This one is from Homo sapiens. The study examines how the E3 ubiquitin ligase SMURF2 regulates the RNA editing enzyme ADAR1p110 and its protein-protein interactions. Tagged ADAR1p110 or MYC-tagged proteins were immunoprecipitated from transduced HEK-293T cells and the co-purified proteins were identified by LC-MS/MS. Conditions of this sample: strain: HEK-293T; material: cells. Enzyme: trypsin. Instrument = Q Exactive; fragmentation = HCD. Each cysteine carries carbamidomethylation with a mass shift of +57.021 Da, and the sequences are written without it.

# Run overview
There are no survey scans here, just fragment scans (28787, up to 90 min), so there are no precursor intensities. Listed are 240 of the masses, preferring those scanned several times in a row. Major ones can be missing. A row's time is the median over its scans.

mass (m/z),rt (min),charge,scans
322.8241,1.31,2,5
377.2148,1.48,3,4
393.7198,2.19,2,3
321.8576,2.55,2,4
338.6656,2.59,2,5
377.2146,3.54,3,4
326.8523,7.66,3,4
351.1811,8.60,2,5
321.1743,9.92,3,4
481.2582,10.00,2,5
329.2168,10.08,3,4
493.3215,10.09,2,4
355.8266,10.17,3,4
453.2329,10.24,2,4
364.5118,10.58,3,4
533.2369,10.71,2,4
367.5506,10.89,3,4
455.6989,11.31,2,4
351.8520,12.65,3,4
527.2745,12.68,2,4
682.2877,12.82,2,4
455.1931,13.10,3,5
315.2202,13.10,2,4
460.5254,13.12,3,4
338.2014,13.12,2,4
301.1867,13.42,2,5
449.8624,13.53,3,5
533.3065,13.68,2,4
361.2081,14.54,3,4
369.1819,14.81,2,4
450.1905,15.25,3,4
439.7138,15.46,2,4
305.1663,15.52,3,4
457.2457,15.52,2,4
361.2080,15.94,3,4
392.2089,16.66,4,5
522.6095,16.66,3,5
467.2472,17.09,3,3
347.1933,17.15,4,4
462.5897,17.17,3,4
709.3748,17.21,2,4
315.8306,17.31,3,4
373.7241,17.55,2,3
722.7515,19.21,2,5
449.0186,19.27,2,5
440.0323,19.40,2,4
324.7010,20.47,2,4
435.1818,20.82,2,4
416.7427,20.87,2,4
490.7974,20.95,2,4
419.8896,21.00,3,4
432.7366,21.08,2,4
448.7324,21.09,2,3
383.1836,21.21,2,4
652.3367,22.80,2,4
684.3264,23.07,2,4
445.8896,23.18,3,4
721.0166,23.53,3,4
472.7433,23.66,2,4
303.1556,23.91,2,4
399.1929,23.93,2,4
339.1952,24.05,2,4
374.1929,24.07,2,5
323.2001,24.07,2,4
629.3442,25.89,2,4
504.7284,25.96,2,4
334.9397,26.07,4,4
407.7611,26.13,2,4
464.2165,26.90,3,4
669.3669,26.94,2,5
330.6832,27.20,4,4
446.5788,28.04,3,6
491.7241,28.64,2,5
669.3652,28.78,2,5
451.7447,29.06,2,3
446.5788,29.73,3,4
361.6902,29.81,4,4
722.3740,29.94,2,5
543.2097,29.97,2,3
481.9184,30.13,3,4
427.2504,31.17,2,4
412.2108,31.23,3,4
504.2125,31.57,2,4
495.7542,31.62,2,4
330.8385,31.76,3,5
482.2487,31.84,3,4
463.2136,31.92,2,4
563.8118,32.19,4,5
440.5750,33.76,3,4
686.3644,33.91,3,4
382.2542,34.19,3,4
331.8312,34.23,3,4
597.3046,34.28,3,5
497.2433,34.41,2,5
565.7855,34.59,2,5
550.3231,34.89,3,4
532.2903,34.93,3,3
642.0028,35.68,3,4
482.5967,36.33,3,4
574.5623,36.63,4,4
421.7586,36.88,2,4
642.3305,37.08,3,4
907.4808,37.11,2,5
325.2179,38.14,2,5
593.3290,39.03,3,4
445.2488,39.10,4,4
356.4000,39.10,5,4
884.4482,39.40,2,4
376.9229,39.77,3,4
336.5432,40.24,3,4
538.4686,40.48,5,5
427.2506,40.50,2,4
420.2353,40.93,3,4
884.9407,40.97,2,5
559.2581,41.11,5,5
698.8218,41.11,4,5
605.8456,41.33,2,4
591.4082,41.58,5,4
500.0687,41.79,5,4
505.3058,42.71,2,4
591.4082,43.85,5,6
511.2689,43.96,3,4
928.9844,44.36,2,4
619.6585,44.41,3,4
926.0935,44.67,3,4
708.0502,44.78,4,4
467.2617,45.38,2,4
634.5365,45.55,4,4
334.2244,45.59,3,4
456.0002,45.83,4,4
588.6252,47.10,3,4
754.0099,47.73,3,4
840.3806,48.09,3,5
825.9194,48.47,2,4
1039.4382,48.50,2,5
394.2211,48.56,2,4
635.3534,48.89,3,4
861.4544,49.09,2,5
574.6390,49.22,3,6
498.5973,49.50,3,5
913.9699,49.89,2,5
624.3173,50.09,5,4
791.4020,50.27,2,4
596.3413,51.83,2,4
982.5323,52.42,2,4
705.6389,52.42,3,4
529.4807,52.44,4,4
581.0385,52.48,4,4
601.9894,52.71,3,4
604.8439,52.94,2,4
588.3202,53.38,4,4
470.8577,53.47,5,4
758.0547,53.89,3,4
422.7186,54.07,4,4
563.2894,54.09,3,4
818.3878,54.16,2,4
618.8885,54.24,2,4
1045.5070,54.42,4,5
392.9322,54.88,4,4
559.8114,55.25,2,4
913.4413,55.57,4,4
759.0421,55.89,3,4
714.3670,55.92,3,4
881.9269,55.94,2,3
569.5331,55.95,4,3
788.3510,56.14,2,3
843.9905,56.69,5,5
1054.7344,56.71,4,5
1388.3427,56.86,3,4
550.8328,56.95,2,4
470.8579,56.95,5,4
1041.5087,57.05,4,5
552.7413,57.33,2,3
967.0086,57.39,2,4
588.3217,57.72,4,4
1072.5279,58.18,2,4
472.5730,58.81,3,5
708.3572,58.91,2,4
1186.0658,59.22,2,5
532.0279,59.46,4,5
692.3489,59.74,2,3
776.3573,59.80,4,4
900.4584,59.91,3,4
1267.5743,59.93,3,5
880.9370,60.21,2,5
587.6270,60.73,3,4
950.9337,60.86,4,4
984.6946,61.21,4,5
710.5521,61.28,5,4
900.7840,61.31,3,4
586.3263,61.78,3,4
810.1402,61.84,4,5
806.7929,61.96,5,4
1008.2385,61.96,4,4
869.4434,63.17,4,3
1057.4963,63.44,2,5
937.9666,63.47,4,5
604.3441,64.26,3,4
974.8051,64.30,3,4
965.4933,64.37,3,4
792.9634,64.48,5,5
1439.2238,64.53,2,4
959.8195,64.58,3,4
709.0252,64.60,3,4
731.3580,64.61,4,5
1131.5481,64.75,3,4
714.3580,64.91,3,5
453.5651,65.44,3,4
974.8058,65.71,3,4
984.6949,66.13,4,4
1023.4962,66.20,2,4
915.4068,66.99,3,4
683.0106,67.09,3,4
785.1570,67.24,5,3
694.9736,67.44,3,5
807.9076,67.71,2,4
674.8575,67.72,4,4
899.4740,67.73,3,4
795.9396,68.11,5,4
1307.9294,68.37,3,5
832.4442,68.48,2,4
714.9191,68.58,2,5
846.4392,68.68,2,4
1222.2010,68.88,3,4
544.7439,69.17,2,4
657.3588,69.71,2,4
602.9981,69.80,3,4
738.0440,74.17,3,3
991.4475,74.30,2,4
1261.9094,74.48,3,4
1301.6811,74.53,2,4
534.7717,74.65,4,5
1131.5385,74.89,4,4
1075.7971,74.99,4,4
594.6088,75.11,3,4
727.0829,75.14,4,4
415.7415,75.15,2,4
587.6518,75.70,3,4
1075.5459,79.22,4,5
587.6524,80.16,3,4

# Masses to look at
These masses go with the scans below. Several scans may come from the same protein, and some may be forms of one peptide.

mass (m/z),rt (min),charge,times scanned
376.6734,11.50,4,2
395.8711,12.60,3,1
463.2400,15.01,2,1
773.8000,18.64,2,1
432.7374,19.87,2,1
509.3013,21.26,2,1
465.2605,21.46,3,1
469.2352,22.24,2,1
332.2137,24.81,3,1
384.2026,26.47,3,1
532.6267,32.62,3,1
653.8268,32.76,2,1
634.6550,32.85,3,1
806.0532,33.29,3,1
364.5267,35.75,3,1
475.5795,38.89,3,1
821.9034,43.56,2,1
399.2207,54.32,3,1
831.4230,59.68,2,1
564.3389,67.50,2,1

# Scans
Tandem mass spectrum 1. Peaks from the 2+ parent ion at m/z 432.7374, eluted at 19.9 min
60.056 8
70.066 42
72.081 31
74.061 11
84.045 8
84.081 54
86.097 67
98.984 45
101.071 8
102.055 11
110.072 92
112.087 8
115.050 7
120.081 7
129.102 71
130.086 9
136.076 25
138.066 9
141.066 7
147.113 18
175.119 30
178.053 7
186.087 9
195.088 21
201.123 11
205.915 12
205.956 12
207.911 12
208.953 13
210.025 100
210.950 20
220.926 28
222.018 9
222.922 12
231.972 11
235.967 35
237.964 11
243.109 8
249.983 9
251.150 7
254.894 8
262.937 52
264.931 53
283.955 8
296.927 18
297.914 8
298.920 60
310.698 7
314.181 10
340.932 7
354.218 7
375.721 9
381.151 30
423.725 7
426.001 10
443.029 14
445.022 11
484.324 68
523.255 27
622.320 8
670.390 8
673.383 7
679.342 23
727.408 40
Assignments:
| m/z | ion |
|---|---|
| 175.119 | y_1 +R |
| 484.324 | y_4 +PVL |
| 670.390 | y_6 +AD |
| 727.408 | y_7 +G |
| 195.088 | b_2 +HG |
| 381.151 | b_4 +AD |
| 70.066 | imm P |
| 72.081 | imm V |
| 86.097 | imm L/I |
| 110.072 | imm H |
| 112.087 | imm R-NH3 |
Peptide call: HGADPVLR (prob. 95%)
Source protein: 2-5A-dependent ribonuclease (RNASEL, Q05823)
Apparently also in the isolation window: GGAGVGSMTK, charge 2, m/z 432.72; its peaks: b_2 115.050, y_1 147.113, b_3 186.087, b_4 243.109, y_5 523.255, y_6 622.320, y_7 679.342

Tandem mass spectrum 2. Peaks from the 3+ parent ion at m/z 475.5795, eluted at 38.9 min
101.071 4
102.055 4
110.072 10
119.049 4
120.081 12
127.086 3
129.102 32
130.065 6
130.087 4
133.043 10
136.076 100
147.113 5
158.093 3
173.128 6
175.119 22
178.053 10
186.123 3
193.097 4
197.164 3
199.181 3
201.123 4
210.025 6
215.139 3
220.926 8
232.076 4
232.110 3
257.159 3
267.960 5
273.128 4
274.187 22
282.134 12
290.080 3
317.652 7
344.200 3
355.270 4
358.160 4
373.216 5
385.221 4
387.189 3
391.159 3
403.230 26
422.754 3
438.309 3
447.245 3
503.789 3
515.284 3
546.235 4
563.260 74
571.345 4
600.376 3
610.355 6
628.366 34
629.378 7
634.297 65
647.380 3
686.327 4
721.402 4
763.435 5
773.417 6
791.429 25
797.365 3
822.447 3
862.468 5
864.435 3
Assignments:
| m/z | ion |
|---|---|
| 175.119 | y_1 +R |
| 274.187 | y_2 +V |
| 403.230 | y_3 +E |
| 563.260 | y_4 +C |
| 282.134 | y_4^2 |
| 634.297 | y_5 +A |
| 317.652 | y_5^2 |
| 797.365 | y_6 +Y |
| 355.270 | b_3 +KLL |
| 571.345 | b_5 +TD |
| 628.366 | b_6 +G |
| 791.429 | b_7 +Y |
| 862.468 | b_8 +A |
| 158.093 | y_1-NH3 |
| 257.159 | y_2-NH3 |
| 385.221 | y_3-H2O |
| 546.235 | y_4-NH3 |
| 273.128 | y_4-H2O^2 |
| 438.309 | b_4-H2O |
| 610.355 | b_6-H2O |
| 773.417 | b_7-H2O |
| 763.435 | a_7 |
| 215.139 | internal-LT |
| 232.076 | internal-AC |
| 290.080 | internal-CE |
| 387.189 | internal-LTDG |
| 102.055 | imm E |
| 133.043 | imm C(cam) |
| 136.076 | imm Y |
Peptide call: KLLTDGYACEVR (prob. 99%)
Source protein: NF-kappa-B-repressing factor (NKRF, O15226)

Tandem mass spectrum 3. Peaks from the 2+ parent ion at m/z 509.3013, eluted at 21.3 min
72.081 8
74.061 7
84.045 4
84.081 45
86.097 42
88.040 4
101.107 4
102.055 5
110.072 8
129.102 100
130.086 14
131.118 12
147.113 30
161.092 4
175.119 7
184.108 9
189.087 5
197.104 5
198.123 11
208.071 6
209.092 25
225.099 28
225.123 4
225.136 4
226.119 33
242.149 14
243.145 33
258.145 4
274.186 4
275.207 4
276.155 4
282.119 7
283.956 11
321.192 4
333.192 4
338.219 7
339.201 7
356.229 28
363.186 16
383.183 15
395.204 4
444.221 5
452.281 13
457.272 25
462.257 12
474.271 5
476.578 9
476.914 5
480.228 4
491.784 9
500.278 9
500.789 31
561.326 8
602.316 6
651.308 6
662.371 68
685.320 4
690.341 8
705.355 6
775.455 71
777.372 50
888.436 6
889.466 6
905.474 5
Assignments:
| m/z | ion |
|---|---|
| 147.113 | y_1 +K |
| 276.155 | y_2 +E |
| 363.186 | y_3 +S |
| 462.257 | y_4 +V |
| 561.326 | y_5 +V |
| 662.371 | y_6 +T |
| 775.455 | y_7 +I |
| 452.281 | y_8^2 +K |
| 243.145 | b_2 +NK |
| 356.229 | b_3 +I |
| 457.272 | b_4 +T |
| 129.102 | y_1-H2O |
| 130.086 | y_1-NH3 |
| 258.145 | y_2-H2O |
| 225.136 | b_2-H2O |
| 226.119 | b_2-NH3 |
| 338.219 | b_3-H2O |
| 339.201 | b_3-NH3 |
| 500.789 | parent-NH3^2 |
| 72.081 | imm V |
| 74.061 | imm T |
| 84.045 | imm E-H2O |
| 84.081 | imm K-NH3 |
| 86.097 | imm L/I |
| 101.107 | imm K |
| 102.055 | imm E |
Peptide call: NKITVVSEK (prob. 99%)
Source protein: Ribosomal protein eL22-like (RPL22L1, Q6P5R6)

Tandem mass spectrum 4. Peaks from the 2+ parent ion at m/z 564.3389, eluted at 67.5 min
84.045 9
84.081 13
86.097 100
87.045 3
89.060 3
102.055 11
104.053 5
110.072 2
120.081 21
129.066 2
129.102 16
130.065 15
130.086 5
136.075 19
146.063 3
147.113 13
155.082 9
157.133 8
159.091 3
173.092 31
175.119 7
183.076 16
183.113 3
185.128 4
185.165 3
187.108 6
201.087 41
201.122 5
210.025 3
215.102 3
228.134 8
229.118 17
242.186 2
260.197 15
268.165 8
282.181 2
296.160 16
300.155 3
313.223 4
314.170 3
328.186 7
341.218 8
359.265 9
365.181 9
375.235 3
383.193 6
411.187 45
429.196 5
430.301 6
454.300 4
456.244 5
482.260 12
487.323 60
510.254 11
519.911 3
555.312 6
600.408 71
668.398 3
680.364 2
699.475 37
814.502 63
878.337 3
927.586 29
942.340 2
Assignments:
| m/z | ion |
|---|---|
| 147.113 | y_1 +K |
| 260.197 | y_2 +L |
| 359.265 | y_3 +V |
| 430.301 | y_4 +A |
| 487.323 | y_5 +G |
| 600.408 | y_6 +L |
| 699.475 | y_7 +V |
| 814.502 | y_8 +D |
| 927.586 | y_9 +L |
| 201.087 | b_2 +EA |
| 314.170 | b_3 +L |
| 429.196 | b_4 +D |
| 129.102 | y_1-H2O |
| 130.086 | y_1-NH3 |
| 242.186 | y_2-H2O |
| 183.076 | b_2-H2O |
| 296.160 | b_3-H2O |
| 411.187 | b_4-H2O |
| 510.254 | b_5-H2O |
| 680.364 | b_7-H2O |
| 102.055 | a_1 |
| 173.092 | a_2 |
| 129.066 | internal-GA |
| 157.133 | internal-AL-CO |
| 185.128 | internal-AL |
| 187.108 | internal-DV-CO |
| 201.122 | internal-LD-CO |
| 215.102 | internal-DV |
| 228.134 | internal-GAV |
| 229.118 | internal-LD |
| 300.155 | internal-ALD |
| 328.186 | internal-LDV |
| 341.218 | internal-VLGA |
| 84.045 | imm E-H2O |
| 84.081 | imm K-NH3 |
| 86.097 | imm L/I |
Peptide call: EALDVLGAVLK (prob. 99%)
Source protein: Small ribosomal subunit protein mS27 (MRPS27, Q92552)

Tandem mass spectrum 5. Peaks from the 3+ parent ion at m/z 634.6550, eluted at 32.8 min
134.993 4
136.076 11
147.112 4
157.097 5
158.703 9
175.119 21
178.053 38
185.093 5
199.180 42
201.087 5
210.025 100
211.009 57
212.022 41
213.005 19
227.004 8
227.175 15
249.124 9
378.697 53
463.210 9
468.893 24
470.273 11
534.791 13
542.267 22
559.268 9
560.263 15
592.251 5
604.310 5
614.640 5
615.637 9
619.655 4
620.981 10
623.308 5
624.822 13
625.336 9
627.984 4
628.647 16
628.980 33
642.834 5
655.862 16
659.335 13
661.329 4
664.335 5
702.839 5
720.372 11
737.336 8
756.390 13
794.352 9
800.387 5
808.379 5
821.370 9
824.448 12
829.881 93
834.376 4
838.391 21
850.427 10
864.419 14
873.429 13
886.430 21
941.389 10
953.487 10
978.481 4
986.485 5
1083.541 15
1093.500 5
Assignments:
| m/z | ion |
|---|---|
| 175.119 | y_1 +R |
| 463.210 | y_3 +CQ |
| 592.251 | y_4 +E |
| 834.376 | y_6 +LE |
| 560.263 | y_8^2 +RE |
| 702.839 | y_10^2 +RE |
| 838.391 | y_13^2 +AAE |
| 559.268 | y_13^3 |
| 227.175 | b_2 +LI |
| 470.273 | b_8^2 |
| 534.791 | b_9^2 +E |
| 655.862 | b_11^2 +LE |
| 720.372 | b_12^2 +E |
| 800.387 | b_13^2 +C |
| 864.419 | b_14^2 +Q |
| 794.352 | y_12-NH3^2 |
| 829.881 | y_13-NH3^2 |
| 886.430 | y_14-NH3^2 |
| 199.180 | a_2 |
| 628.647 | parent-H2O^3 |
| 628.980 | parent-NH3^3 |
Peptide call: LIAAERERELEECQR (prob. 99%)
Source protein: E3 ubiquitin-protein ligase CHIP (STUB1, Q9UNE7)

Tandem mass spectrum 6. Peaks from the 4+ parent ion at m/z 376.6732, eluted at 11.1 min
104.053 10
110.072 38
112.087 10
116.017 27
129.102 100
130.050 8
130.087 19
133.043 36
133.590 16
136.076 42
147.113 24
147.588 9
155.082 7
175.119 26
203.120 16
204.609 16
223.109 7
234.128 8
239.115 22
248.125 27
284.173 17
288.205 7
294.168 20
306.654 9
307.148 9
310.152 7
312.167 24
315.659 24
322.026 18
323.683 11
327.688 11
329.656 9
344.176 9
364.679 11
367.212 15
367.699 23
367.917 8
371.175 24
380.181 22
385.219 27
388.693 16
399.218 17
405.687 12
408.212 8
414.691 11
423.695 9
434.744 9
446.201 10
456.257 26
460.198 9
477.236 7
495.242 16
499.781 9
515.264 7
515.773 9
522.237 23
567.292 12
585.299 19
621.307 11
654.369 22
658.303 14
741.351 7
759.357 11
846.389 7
Assignments:
| m/z | ion |
|---|---|
| 147.113 | y_1 +K |
| 284.173 | y_2 +H |
| 385.219 | y_3 +T |
| 456.257 | y_4 +A |
| 585.299 | y_5 +E |
| 846.389 | y_7 +TC |
| 423.695 | y_7^2 |
| 294.168 | b_2 +RH |
| 147.588 | b_2^2 |
| 408.212 | b_3 +N |
| 204.609 | b_3^2 |
| 495.242 | b_4 +S |
| 248.125 | b_4^2 |
| 658.303 | b_5 +Y |
| 329.656 | b_5^2 |
| 759.357 | b_6 +T |
| 380.181 | b_6^2 |
| 460.198 | b_7^2 +C |
| 129.102 | y_1-H2O |
| 130.087 | y_1-NH3 |
| 367.212 | y_3-H2O |
| 567.292 | y_5-H2O |
| 414.691 | y_7-H2O^2 |
| 477.236 | b_4-H2O |
| 239.115 | b_4-H2O^2 |
| 741.351 | b_6-H2O |
| 371.175 | b_6-H2O^2 |
| 310.152 | internal-ATH |
| 110.072 | imm H |
| 112.087 | imm R-NH3 |
| 133.043 | imm C(cam) |
| 136.076 | imm Y |
Peptide call: RHNSYTCEATHK (prob. 99%)

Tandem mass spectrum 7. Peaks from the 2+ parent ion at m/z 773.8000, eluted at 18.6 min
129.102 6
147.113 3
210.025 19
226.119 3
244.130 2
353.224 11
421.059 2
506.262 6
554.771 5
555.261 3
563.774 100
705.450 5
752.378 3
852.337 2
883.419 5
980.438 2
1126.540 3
Assignments: no ion series assigned
Peptide call: unknown

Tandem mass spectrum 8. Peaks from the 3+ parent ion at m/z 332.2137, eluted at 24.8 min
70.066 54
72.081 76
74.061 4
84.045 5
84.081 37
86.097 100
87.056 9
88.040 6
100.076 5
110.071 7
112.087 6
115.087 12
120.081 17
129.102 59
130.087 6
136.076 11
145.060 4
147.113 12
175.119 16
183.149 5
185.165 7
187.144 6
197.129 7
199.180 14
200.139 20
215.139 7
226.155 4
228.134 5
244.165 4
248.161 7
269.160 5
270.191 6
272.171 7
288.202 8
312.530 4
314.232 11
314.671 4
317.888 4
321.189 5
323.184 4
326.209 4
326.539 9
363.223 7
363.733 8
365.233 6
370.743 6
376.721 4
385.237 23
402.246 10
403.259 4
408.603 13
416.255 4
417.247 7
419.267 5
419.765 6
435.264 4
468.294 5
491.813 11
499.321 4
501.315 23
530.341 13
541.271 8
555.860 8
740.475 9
Assignments:
| m/z | ion |
|---|---|
| 175.119 | y_1 +R |
| 272.171 | y_2 +P |
| 363.223 | y_6^2 |
| 419.765 | y_7^2 +L |
| 270.191 | b_2 +RL |
| 402.246 | b_7-NH3^2 |
| 326.209 | parent-H2O^3 |
| 326.539 | parent-NH3^3 |
| 70.066 | imm P |
| 86.097 | imm L/I |
| 112.087 | imm R-NH3 |
Peptide call: RLPSRLPR (prob. 40%)
Source protein: Ribonuclease P protein subunit p20 (POP7, O75817), if the peptide is right

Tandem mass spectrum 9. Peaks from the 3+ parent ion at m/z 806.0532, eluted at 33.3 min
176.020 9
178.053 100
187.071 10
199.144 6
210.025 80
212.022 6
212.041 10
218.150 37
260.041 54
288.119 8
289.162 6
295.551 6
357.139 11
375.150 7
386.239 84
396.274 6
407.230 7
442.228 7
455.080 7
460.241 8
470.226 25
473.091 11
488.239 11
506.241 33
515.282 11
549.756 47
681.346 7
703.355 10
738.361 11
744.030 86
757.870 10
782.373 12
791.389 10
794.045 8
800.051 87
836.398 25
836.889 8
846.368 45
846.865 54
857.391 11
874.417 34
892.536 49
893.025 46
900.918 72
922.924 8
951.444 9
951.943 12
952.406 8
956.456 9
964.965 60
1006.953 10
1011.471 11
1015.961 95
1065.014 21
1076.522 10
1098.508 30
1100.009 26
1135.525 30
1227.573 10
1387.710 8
Assignments:
| m/z | ion |
|---|---|
| 218.150 | y_2 +AK |
| 386.239 | y_4 +PA |
| 515.282 | y_5 +E |
| 874.417 | y_8 +ETE |
| 1011.471 | y_9 +H |
| 506.241 | y_9^2 |
| 1098.508 | y_10 +S |
| 549.756 | y_10^2 |
| 857.391 | y_16^2 |
| 900.918 | y_17^2 +S |
| 964.965 | y_18^2 +K |
| 1065.014 | y_20^2 +SL |
| 744.030 | y_21^3 +T |
| 782.373 | y_22^3 +D |
| 187.071 | b_2 +AD |
| 288.119 | b_3 +T |
| 375.150 | b_4 +S |
| 488.239 | b_5 +L |
| 703.355 | b_7 +KS |
| 1076.522 | b_11 |
| 836.398 | b_16^2 |
| 951.444 | b_18^2 +TE |
| 1015.961 | b_19^2 +E |
| 1100.009 | b_21^2 +PA |
| 1135.525 | b_22^2 +A |
| 956.456 | y_18-NH3^2 |
| 357.139 | b_4-H2O |
| 470.226 | b_5-H2O |
| 1006.953 | b_19-H2O^2 |
| 460.241 | a_5 |
| 800.051 | parent-H2O^3 |
| 951.943 | b_18^2 13C |
Peptide call: ADTSLKSNASTLESHETEEPAAK (prob. 99%)
Source protein: tRNA (adenine(58)-N(1))-methyltransferase non-catalytic subunit TRM6 (TRMT6, Q9UJA5)

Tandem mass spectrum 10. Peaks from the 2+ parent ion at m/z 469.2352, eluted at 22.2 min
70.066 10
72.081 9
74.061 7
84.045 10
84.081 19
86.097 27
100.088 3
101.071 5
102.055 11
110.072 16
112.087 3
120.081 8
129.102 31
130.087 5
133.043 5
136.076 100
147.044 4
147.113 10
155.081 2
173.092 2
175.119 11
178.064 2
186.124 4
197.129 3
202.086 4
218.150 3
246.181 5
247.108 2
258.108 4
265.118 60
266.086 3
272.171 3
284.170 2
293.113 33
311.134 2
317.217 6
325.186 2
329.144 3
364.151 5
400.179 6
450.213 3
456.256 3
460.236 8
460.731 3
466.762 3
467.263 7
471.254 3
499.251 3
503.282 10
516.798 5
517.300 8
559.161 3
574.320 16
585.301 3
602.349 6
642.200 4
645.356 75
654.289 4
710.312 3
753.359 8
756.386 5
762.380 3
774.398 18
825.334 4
Assignments:
| m/z | ion |
|---|---|
| 147.113 | y_1 +K |
| 246.181 | y_2 +V |
| 317.217 | y_3 +A |
| 503.282 | y_5 +GE |
| 574.320 | y_6 +A |
| 645.356 | y_7 +A |
| 774.398 | y_8 +E |
| 293.113 | b_2 +YE |
| 364.151 | b_3 +A |
| 129.102 | y_1-H2O |
| 130.087 | y_1-NH3 |
| 756.386 | y_8-H2O |
| 265.118 | a_2 |
| 258.108 | internal-AGE |
| 329.144 | internal-EAAG |
| 72.081 | imm V |
| 84.045 | imm E-H2O |
| 84.081 | imm K-NH3 |
| 102.055 | imm E |
| 136.076 | imm Y |
Peptide call: YEAAGEAVK (prob. 99%)
Source protein: NF-kappa-B-repressing factor (NKRF, O15226)

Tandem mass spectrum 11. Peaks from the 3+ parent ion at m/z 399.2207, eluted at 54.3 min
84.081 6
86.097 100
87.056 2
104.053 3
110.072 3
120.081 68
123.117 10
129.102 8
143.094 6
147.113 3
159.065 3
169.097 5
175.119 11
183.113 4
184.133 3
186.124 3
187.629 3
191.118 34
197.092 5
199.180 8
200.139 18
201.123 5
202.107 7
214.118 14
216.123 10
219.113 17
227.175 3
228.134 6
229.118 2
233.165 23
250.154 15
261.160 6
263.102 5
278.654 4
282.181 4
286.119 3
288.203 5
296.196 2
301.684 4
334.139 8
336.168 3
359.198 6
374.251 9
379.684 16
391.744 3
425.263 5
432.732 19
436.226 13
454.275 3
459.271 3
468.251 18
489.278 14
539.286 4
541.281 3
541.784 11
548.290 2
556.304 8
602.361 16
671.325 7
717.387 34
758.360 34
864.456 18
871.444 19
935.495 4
Assignments:
| m/z | ion |
|---|---|
| 175.119 | y_1 +R |
| 374.251 | y_3 +AK |
| 187.629 | y_3^2 |
| 489.278 | y_4 +D |
| 602.361 | y_5 +L |
| 301.684 | y_5^2 |
| 717.387 | y_6 +D |
| 359.198 | y_6^2 |
| 864.456 | y_7 +F |
| 432.732 | y_7^2 |
| 935.495 | y_8 +A |
| 468.251 | y_8^2 |
| 541.784 | y_9^2 +F |
| 261.160 | b_2 +IF |
| 233.165 | a_2 |
| 191.118 | internal-FA-CO |
| 200.139 | internal-AK |
| 201.123 | internal-DL-CO |
| 219.113 | internal-FA |
| 229.118 | internal-DL |
| 263.102 | internal-FD |
| 334.139 | internal-AFD |
| 84.081 | imm K-NH3 |
| 86.097 | imm L/I |
| 120.081 | imm F |
Peptide call: IFAFDLDAKR (prob. 99%)
Source protein: 28S rRNA (cytosine-C(5))-methyltransferase (NSUN5, Q96P11)

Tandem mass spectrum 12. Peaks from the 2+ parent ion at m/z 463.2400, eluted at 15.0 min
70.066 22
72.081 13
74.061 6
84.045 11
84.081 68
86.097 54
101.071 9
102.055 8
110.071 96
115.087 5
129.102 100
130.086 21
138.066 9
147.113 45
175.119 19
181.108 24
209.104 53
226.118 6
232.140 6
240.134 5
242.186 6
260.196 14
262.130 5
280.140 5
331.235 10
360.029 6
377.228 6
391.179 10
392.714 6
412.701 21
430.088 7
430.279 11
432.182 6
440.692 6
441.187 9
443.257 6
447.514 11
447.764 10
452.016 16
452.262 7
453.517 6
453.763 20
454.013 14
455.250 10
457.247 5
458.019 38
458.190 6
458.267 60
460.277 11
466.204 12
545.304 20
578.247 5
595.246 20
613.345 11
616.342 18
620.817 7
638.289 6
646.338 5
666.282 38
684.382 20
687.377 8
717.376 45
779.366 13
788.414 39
Assignments:
| m/z | ion |
|---|---|
| 147.113 | y_1 +K |
| 260.196 | y_2 +L |
| 331.235 | y_3 +A |
| 460.277 | y_4 +E |
| 646.338 | y_6 +AD |
| 717.376 | y_7 +A |
| 788.414 | y_8 +A |
| 209.104 | b_2 +HA |
| 280.140 | b_3 +A |
| 466.204 | b_5 +AD |
| 595.246 | b_6 +E |
| 666.282 | b_7 +A |
| 779.366 | b_8 +L |
| 129.102 | y_1-H2O |
| 130.086 | y_1-NH3 |
| 242.186 | y_2-H2O |
| 262.130 | b_3-H2O |
| 181.108 | a_2 |
| 638.289 | a_7 |
| 84.045 | imm E-H2O |
| 84.081 | imm K-NH3 |
| 86.097 | imm L/I |
| 102.055 | imm E |
| 110.071 | imm H |
Peptide call: HAAADEALK (prob. 99%)
Source protein: NF-kappa-B-repressing factor (NKRF, O15226)

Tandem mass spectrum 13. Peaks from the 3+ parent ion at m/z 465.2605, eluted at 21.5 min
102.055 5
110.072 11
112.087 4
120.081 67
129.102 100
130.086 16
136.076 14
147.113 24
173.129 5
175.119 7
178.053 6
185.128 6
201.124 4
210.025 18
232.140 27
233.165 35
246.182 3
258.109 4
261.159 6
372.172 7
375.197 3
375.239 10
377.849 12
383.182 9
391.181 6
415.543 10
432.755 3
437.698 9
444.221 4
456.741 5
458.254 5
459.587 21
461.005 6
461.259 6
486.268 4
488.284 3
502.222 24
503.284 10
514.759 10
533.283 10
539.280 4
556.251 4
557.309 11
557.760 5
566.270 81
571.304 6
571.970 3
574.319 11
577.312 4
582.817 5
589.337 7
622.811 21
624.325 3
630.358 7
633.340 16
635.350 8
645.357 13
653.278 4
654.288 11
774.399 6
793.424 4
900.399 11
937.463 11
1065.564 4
Compared with scan 10, the neutral mass is about 456.30 Da heavier. Shared peaks include that scan's y_1, y_2, y_5, y_6, y_7 and y_8.
Assignments:
| m/z | ion |
|---|---|
| 147.113 | y_1 +K |
| 246.182 | y_2 +V |
| 503.284 | y_5 +GEA |
| 574.319 | y_6 +A |
| 645.357 | y_7 +A |
| 774.399 | y_8 +E |
| 937.463 | y_9 +Y |
| 1065.564 | y_10 +K |
| 533.283 | y_10^2 |
| 582.817 | y_11^2 +V |
| 633.340 | y_12^2 +T |
| 539.280 | b_10^2 |
| 129.102 | y_1-H2O |
| 130.086 | y_1-NH3 |
| 459.587 | parent-NH3^3 |
| 258.109 | internal-AGE |
| 102.055 | imm E |
| 136.076 | imm Y |
Peptide call: KTVKYEAAGEAVK (prob. 99%)
Source protein: NF-kappa-B-repressing factor (NKRF, O15226)

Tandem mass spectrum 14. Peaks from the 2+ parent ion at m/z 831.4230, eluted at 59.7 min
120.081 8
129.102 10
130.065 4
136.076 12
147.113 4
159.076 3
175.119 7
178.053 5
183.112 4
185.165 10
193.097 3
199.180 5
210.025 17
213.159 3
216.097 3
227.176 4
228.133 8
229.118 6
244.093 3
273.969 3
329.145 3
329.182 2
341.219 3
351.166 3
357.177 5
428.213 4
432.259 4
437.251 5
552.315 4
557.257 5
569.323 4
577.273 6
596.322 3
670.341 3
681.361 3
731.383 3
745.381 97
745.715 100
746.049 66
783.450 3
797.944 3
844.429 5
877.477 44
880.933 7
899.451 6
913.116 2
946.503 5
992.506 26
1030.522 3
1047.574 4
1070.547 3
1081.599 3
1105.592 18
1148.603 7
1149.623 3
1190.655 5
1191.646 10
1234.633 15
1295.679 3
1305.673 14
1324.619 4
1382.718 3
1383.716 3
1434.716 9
Assignments:
| m/z | ion |
|---|---|
| 175.119 | y_1 +R |
| 552.315 | y_4 +YTL |
| 681.361 | y_5 +E |
| 877.477 | y_7 +PV |
| 992.506 | y_8 +D |
| 1105.592 | y_9 +L |
| 1234.633 | y_10 +E |
| 1305.673 | y_11 +A |
| 1434.716 | y_12 +E |
| 228.133 | b_3 +GAV |
| 357.177 | b_4 +E |
| 428.213 | b_5 +A |
| 557.257 | b_6 +E |
| 670.341 | b_7 +L |
| 329.182 | a_4 |
| 136.076 | imm Y |
Peptide call: GAVEAELDPVEYTLR (prob. 99%)
Source protein: Ribonuclease P protein subunit p20 (POP7, O75817)

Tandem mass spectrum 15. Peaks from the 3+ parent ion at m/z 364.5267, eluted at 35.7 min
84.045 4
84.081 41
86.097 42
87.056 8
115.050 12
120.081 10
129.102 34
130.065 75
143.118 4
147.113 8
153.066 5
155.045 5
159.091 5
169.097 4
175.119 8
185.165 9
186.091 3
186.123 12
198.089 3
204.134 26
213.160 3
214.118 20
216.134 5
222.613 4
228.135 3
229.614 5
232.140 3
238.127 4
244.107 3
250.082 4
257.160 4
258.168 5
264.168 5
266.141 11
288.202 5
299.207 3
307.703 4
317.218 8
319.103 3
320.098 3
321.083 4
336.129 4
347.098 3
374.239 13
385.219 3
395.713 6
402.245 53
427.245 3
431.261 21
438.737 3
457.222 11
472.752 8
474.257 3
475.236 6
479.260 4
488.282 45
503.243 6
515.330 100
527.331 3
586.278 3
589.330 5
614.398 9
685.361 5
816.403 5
Assignments:
| m/z | ion |
|---|---|
| 147.113 | y_1 +K |
| 204.134 | y_2 +G |
| 317.218 | y_3 +L |
| 374.239 | y_4 +G |
| 431.261 | y_5 +G |
| 216.134 | y_5^2 |
| 488.282 | y_6 +G |
| 589.330 | y_7 +T |
| 503.243 | b_4 |
| 129.102 | y_1-H2O |
| 186.123 | y_2-H2O |
| 299.207 | y_3-H2O |
| 586.278 | b_5-H2O |
| 228.135 | internal-GGL |
| 84.081 | imm K-NH3 |
| 86.097 | imm L/I |
| 159.091 | imm W |
Peptide call: KMGWTGGGLGK (prob. 99%)
Source protein: NF-kappa-B-repressing factor (NKRF, O15226)

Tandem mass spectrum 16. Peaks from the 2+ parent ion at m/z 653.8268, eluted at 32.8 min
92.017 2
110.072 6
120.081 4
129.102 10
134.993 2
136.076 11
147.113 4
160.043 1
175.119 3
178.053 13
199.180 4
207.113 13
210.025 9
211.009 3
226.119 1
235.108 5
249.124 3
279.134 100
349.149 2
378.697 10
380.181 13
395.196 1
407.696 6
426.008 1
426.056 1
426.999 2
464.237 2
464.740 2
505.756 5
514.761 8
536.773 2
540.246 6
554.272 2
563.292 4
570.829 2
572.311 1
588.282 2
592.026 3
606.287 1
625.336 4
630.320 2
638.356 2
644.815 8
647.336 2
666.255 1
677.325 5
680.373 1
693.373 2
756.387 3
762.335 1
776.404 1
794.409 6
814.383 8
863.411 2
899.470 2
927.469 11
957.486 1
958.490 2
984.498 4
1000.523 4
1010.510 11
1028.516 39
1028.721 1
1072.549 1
Assignments:
| m/z | ion |
|---|---|
| 279.134 | y_2 +PY |
| 380.181 | y_3 +T |
| 630.320 | y_5 +HL |
| 958.490 | y_8 +KEA |
| 1072.549 | y_9 +N |
| 536.773 | y_9^2 |
| 235.108 | b_2 +AY |
| 349.149 | b_3 +N |
| 606.287 | b_5 +KE |
| 677.325 | b_6 +A |
| 814.383 | b_7 +H |
| 407.696 | b_7^2 |
| 927.469 | b_8 +L |
| 464.237 | b_8^2 |
| 1028.516 | b_9 +T |
| 514.761 | b_9^2 |
| 563.292 | b_10^2 +P |
| 588.282 | b_5-H2O |
| 1010.510 | b_9-H2O |
| 505.756 | b_9-H2O^2 |
| 207.113 | a_2 |
| 899.470 | a_8 |
| 1000.523 | a_9 |
| 644.815 | parent-H2O^2 |
| 110.072 | imm H |
| 136.076 | imm Y |
| 464.740 | b_8^2 13C |
Peptide call: AYNKEAHLTPY (prob. 99%)
Source protein: Replication factor C subunit 1 (RFC1, P35251)

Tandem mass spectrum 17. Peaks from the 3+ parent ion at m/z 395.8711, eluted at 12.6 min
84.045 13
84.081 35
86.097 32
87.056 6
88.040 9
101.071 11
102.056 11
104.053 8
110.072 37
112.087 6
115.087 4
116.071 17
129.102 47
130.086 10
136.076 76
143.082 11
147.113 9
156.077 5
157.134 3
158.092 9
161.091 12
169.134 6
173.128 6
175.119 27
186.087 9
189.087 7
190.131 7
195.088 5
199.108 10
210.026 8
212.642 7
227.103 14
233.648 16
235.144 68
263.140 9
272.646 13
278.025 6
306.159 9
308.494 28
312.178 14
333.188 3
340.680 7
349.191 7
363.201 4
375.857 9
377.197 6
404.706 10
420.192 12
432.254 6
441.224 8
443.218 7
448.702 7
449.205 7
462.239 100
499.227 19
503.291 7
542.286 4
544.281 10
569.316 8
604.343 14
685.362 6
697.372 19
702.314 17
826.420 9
Assignments:
| m/z | ion |
|---|---|
| 175.119 | y_1 +R |
| 312.178 | y_2 +H |
| 441.224 | y_3 +E |
| 569.316 | y_4 +K |
| 697.372 | y_5 +Q |
| 349.191 | y_5^2 |
| 826.420 | y_6 +E |
| 462.239 | y_7^2 +P |
| 308.494 | y_7^3 |
| 263.140 | b_2 +YV |
| 158.092 | y_1-NH3 |
| 340.680 | y_5-NH3^2 |
| 404.706 | y_6-H2O^2 |
| 235.144 | a_2 |
| 199.108 | internal-PE-CO |
| 227.103 | internal-PE |
| 84.045 | imm E-H2O |
| 84.081 | imm K-NH3 |
| 101.071 | imm Q |
| 102.056 | imm E |
| 110.072 | imm H |
| 112.087 | imm R-NH3 |
| 136.076 | imm Y |
Peptide call: YVPEQKEHR (prob. 99%)
Source protein: ATP-dependent DNA/RNA helicase DHX36 (DHX36, Q9H2U1)

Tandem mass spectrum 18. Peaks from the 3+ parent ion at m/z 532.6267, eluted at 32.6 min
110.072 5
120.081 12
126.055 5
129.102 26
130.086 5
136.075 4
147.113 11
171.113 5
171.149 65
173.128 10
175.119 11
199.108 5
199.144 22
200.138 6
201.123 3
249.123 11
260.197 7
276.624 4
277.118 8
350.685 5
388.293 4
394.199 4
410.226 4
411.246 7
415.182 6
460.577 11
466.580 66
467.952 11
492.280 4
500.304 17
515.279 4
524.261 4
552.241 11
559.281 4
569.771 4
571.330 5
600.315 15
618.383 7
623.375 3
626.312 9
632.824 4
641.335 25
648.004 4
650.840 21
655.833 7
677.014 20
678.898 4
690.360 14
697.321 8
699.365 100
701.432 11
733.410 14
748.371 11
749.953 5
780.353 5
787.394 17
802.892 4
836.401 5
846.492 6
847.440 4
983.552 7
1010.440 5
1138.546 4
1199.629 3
Assignments:
| m/z | ion |
|---|---|
| 147.113 | y_1 +K |
| 260.197 | y_2 +L |
| 388.293 | y_3 +K |
| 618.383 | y_5 +TE |
| 733.410 | y_6 +D |
| 846.492 | y_7 +I |
| 983.552 | y_8 +H |
| 492.280 | y_8^2 |
| 1199.629 | y_10 +TD |
| 600.315 | y_10^2 |
| 650.840 | y_11^2 +T |
| 699.365 | y_12^2 +P |
| 466.580 | y_12^3 |
| 199.144 | b_2 +VV |
| 129.102 | y_1-H2O |
| 130.086 | y_1-NH3 |
| 500.304 | y_4-NH3 |
| 690.360 | y_12-H2O^2 |
| 171.149 | a_2 |
| 171.113 | internal-PT-CO |
| 199.108 | internal-PT |
| 415.182 | internal-PTTD |
| 552.241 | internal-PTTDH |
| 110.072 | imm H |
Peptide call: VVPTTDHIDTEKLK (prob. 99%)
Source protein: TIP41-like protein (TIPRL, O75663)

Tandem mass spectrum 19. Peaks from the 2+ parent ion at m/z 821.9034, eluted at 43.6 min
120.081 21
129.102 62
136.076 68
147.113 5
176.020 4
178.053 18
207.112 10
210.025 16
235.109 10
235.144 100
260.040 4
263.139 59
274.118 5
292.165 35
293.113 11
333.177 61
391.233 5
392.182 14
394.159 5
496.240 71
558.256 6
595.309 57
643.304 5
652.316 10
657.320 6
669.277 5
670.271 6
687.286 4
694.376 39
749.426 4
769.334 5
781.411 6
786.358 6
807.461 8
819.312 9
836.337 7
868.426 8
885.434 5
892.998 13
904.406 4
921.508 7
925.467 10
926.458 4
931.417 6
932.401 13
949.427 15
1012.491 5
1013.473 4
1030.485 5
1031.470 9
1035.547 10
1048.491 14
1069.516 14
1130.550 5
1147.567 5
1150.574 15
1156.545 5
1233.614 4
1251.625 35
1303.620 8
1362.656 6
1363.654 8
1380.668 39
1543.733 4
Assignments:
| m/z | ion |
|---|---|
| 333.177 | y_3 +KGE |
| 496.240 | y_4 +Y |
| 595.309 | y_5 +V |
| 694.376 | y_6 +V |
| 807.461 | y_7 +I |
| 921.508 | y_8 +N |
| 1035.547 | y_9 +N |
| 1150.574 | y_10 +D |
| 1251.625 | y_11 +T |
| 1380.668 | y_12 +E |
| 1543.733 | y_13 +Y |
| 263.139 | b_2 +VY |
| 392.182 | b_3 +E |
| 836.337 | b_7 |
| 949.427 | b_8 +I |
| 1048.491 | b_9 +V |
| 1147.567 | b_10 +V |
| 1233.614 | y_11-H2O |
| 1362.656 | y_12-H2O |
| 819.312 | b_7-NH3 |
| 931.417 | b_8-H2O |
| 932.401 | b_8-NH3 |
| 1030.485 | b_9-H2O |
| 1031.470 | b_9-NH3 |
| 235.144 | a_2 |
| 292.165 | internal-YK |
| 293.113 | internal-YE |
| 391.233 | internal-VYK |
| 394.159 | internal-YET |
| 136.076 | imm Y |
| 1363.654 | y_12-H2O 13C |
Peptide call: VYETDNNIVVYKGE (prob. 99%)
Source protein: 6-pyruvoyl tetrahydrobiopterin synthase (PTS, Q03393)

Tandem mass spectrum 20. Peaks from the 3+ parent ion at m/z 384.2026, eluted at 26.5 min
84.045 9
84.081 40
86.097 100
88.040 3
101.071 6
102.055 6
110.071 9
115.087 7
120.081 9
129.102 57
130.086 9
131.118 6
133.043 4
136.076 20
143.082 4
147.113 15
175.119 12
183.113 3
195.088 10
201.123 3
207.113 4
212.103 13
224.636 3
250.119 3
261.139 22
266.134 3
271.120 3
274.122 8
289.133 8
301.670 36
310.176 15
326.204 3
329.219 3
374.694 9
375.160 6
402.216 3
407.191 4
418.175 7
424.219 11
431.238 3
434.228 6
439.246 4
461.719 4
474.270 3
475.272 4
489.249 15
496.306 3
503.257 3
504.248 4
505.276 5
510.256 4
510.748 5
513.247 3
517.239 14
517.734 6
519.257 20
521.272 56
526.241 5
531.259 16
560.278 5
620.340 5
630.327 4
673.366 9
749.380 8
Assignments:
| m/z | ion |
|---|---|
| 147.113 | y_1 +K |
| 310.176 | y_2 +Y |
| 424.219 | y_3 +N |
| 521.272 | y_4 +P |
| 261.139 | y_4^2 |
| 620.340 | y_5 +V |
| 749.380 | y_6 +E |
| 439.246 | y_7^2 +K |
| 519.257 | y_8^2 +C |
| 274.122 | b_2 +LC |
| 402.216 | b_3 +K |
| 531.259 | b_4 +E |
| 266.134 | b_4^2 |
| 630.327 | b_5 +V |
| 129.102 | y_1-H2O |
| 130.086 | y_1-NH3 |
| 407.191 | y_3-NH3 |
| 503.257 | y_4-H2O |
| 504.248 | y_4-NH3 |
| 510.256 | y_8-H2O^2 |
| 510.748 | y_8-NH3^2 |
| 513.247 | b_4-H2O |
| 212.103 | internal-PN |
| 289.133 | internal-CK |
| 418.175 | internal-CKE |
| 517.239 | internal-CKEV |
| 84.045 | imm E-H2O |
| 84.081 | imm K-NH3 |
| 86.097 | imm L/I |
| 102.055 | imm E |
| 133.043 | imm C(cam) |
| 136.076 | imm Y |
Peptide call: LCKEVPNYK (prob. 99%)
Source protein: Small ribosomal subunit protein eS25 (RPS25, P62851)

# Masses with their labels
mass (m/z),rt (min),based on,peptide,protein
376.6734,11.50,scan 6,RHNSYTCEATHK,-
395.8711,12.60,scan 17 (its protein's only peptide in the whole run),YVPEQKEHR,DHX36 (rests on one peptide)
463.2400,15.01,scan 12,HAAADEALK,NKRF
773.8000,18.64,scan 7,no label,-
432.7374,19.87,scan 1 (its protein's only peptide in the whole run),HGADPVLR,RNASEL (rests on one peptide)
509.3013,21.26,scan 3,NKITVVSEK,RPL22L1
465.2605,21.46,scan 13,KTVKYEAAGEAVK,NKRF
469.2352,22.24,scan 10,YEAAGEAVK,NKRF
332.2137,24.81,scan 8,RLPSRLPR (only a guess),"POP7, if the peptide is right"
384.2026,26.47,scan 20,LCKEVPNYK,RPS25
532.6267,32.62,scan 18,VVPTTDHIDTEKLK,TIPRL
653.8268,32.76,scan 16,AYNKEAHLTPY,RFC1
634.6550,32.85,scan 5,LIAAERERELEECQR,STUB1
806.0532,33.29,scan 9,ADTSLKSNASTLESHETEEPAAK,TRMT6
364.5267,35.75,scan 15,KMGWTGGGLGK,NKRF
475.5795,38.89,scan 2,KLLTDGYACEVR,NKRF
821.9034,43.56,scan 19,VYETDNNIVVYKGE,PTS
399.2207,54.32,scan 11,IFAFDLDAKR,NSUN5
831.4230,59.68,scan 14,GAVEAELDPVEYTLR,POP7
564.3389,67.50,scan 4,EALDVLGAVLK,MRPS27

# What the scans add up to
- Scans 2, 10, 12, 13 and 15: 5 peptides of NF-kappa-B-repressing factor (NKRF, O15226). These scans cover residues 234-245, 399-407, 497-509 and 561-571 of its 690 residues.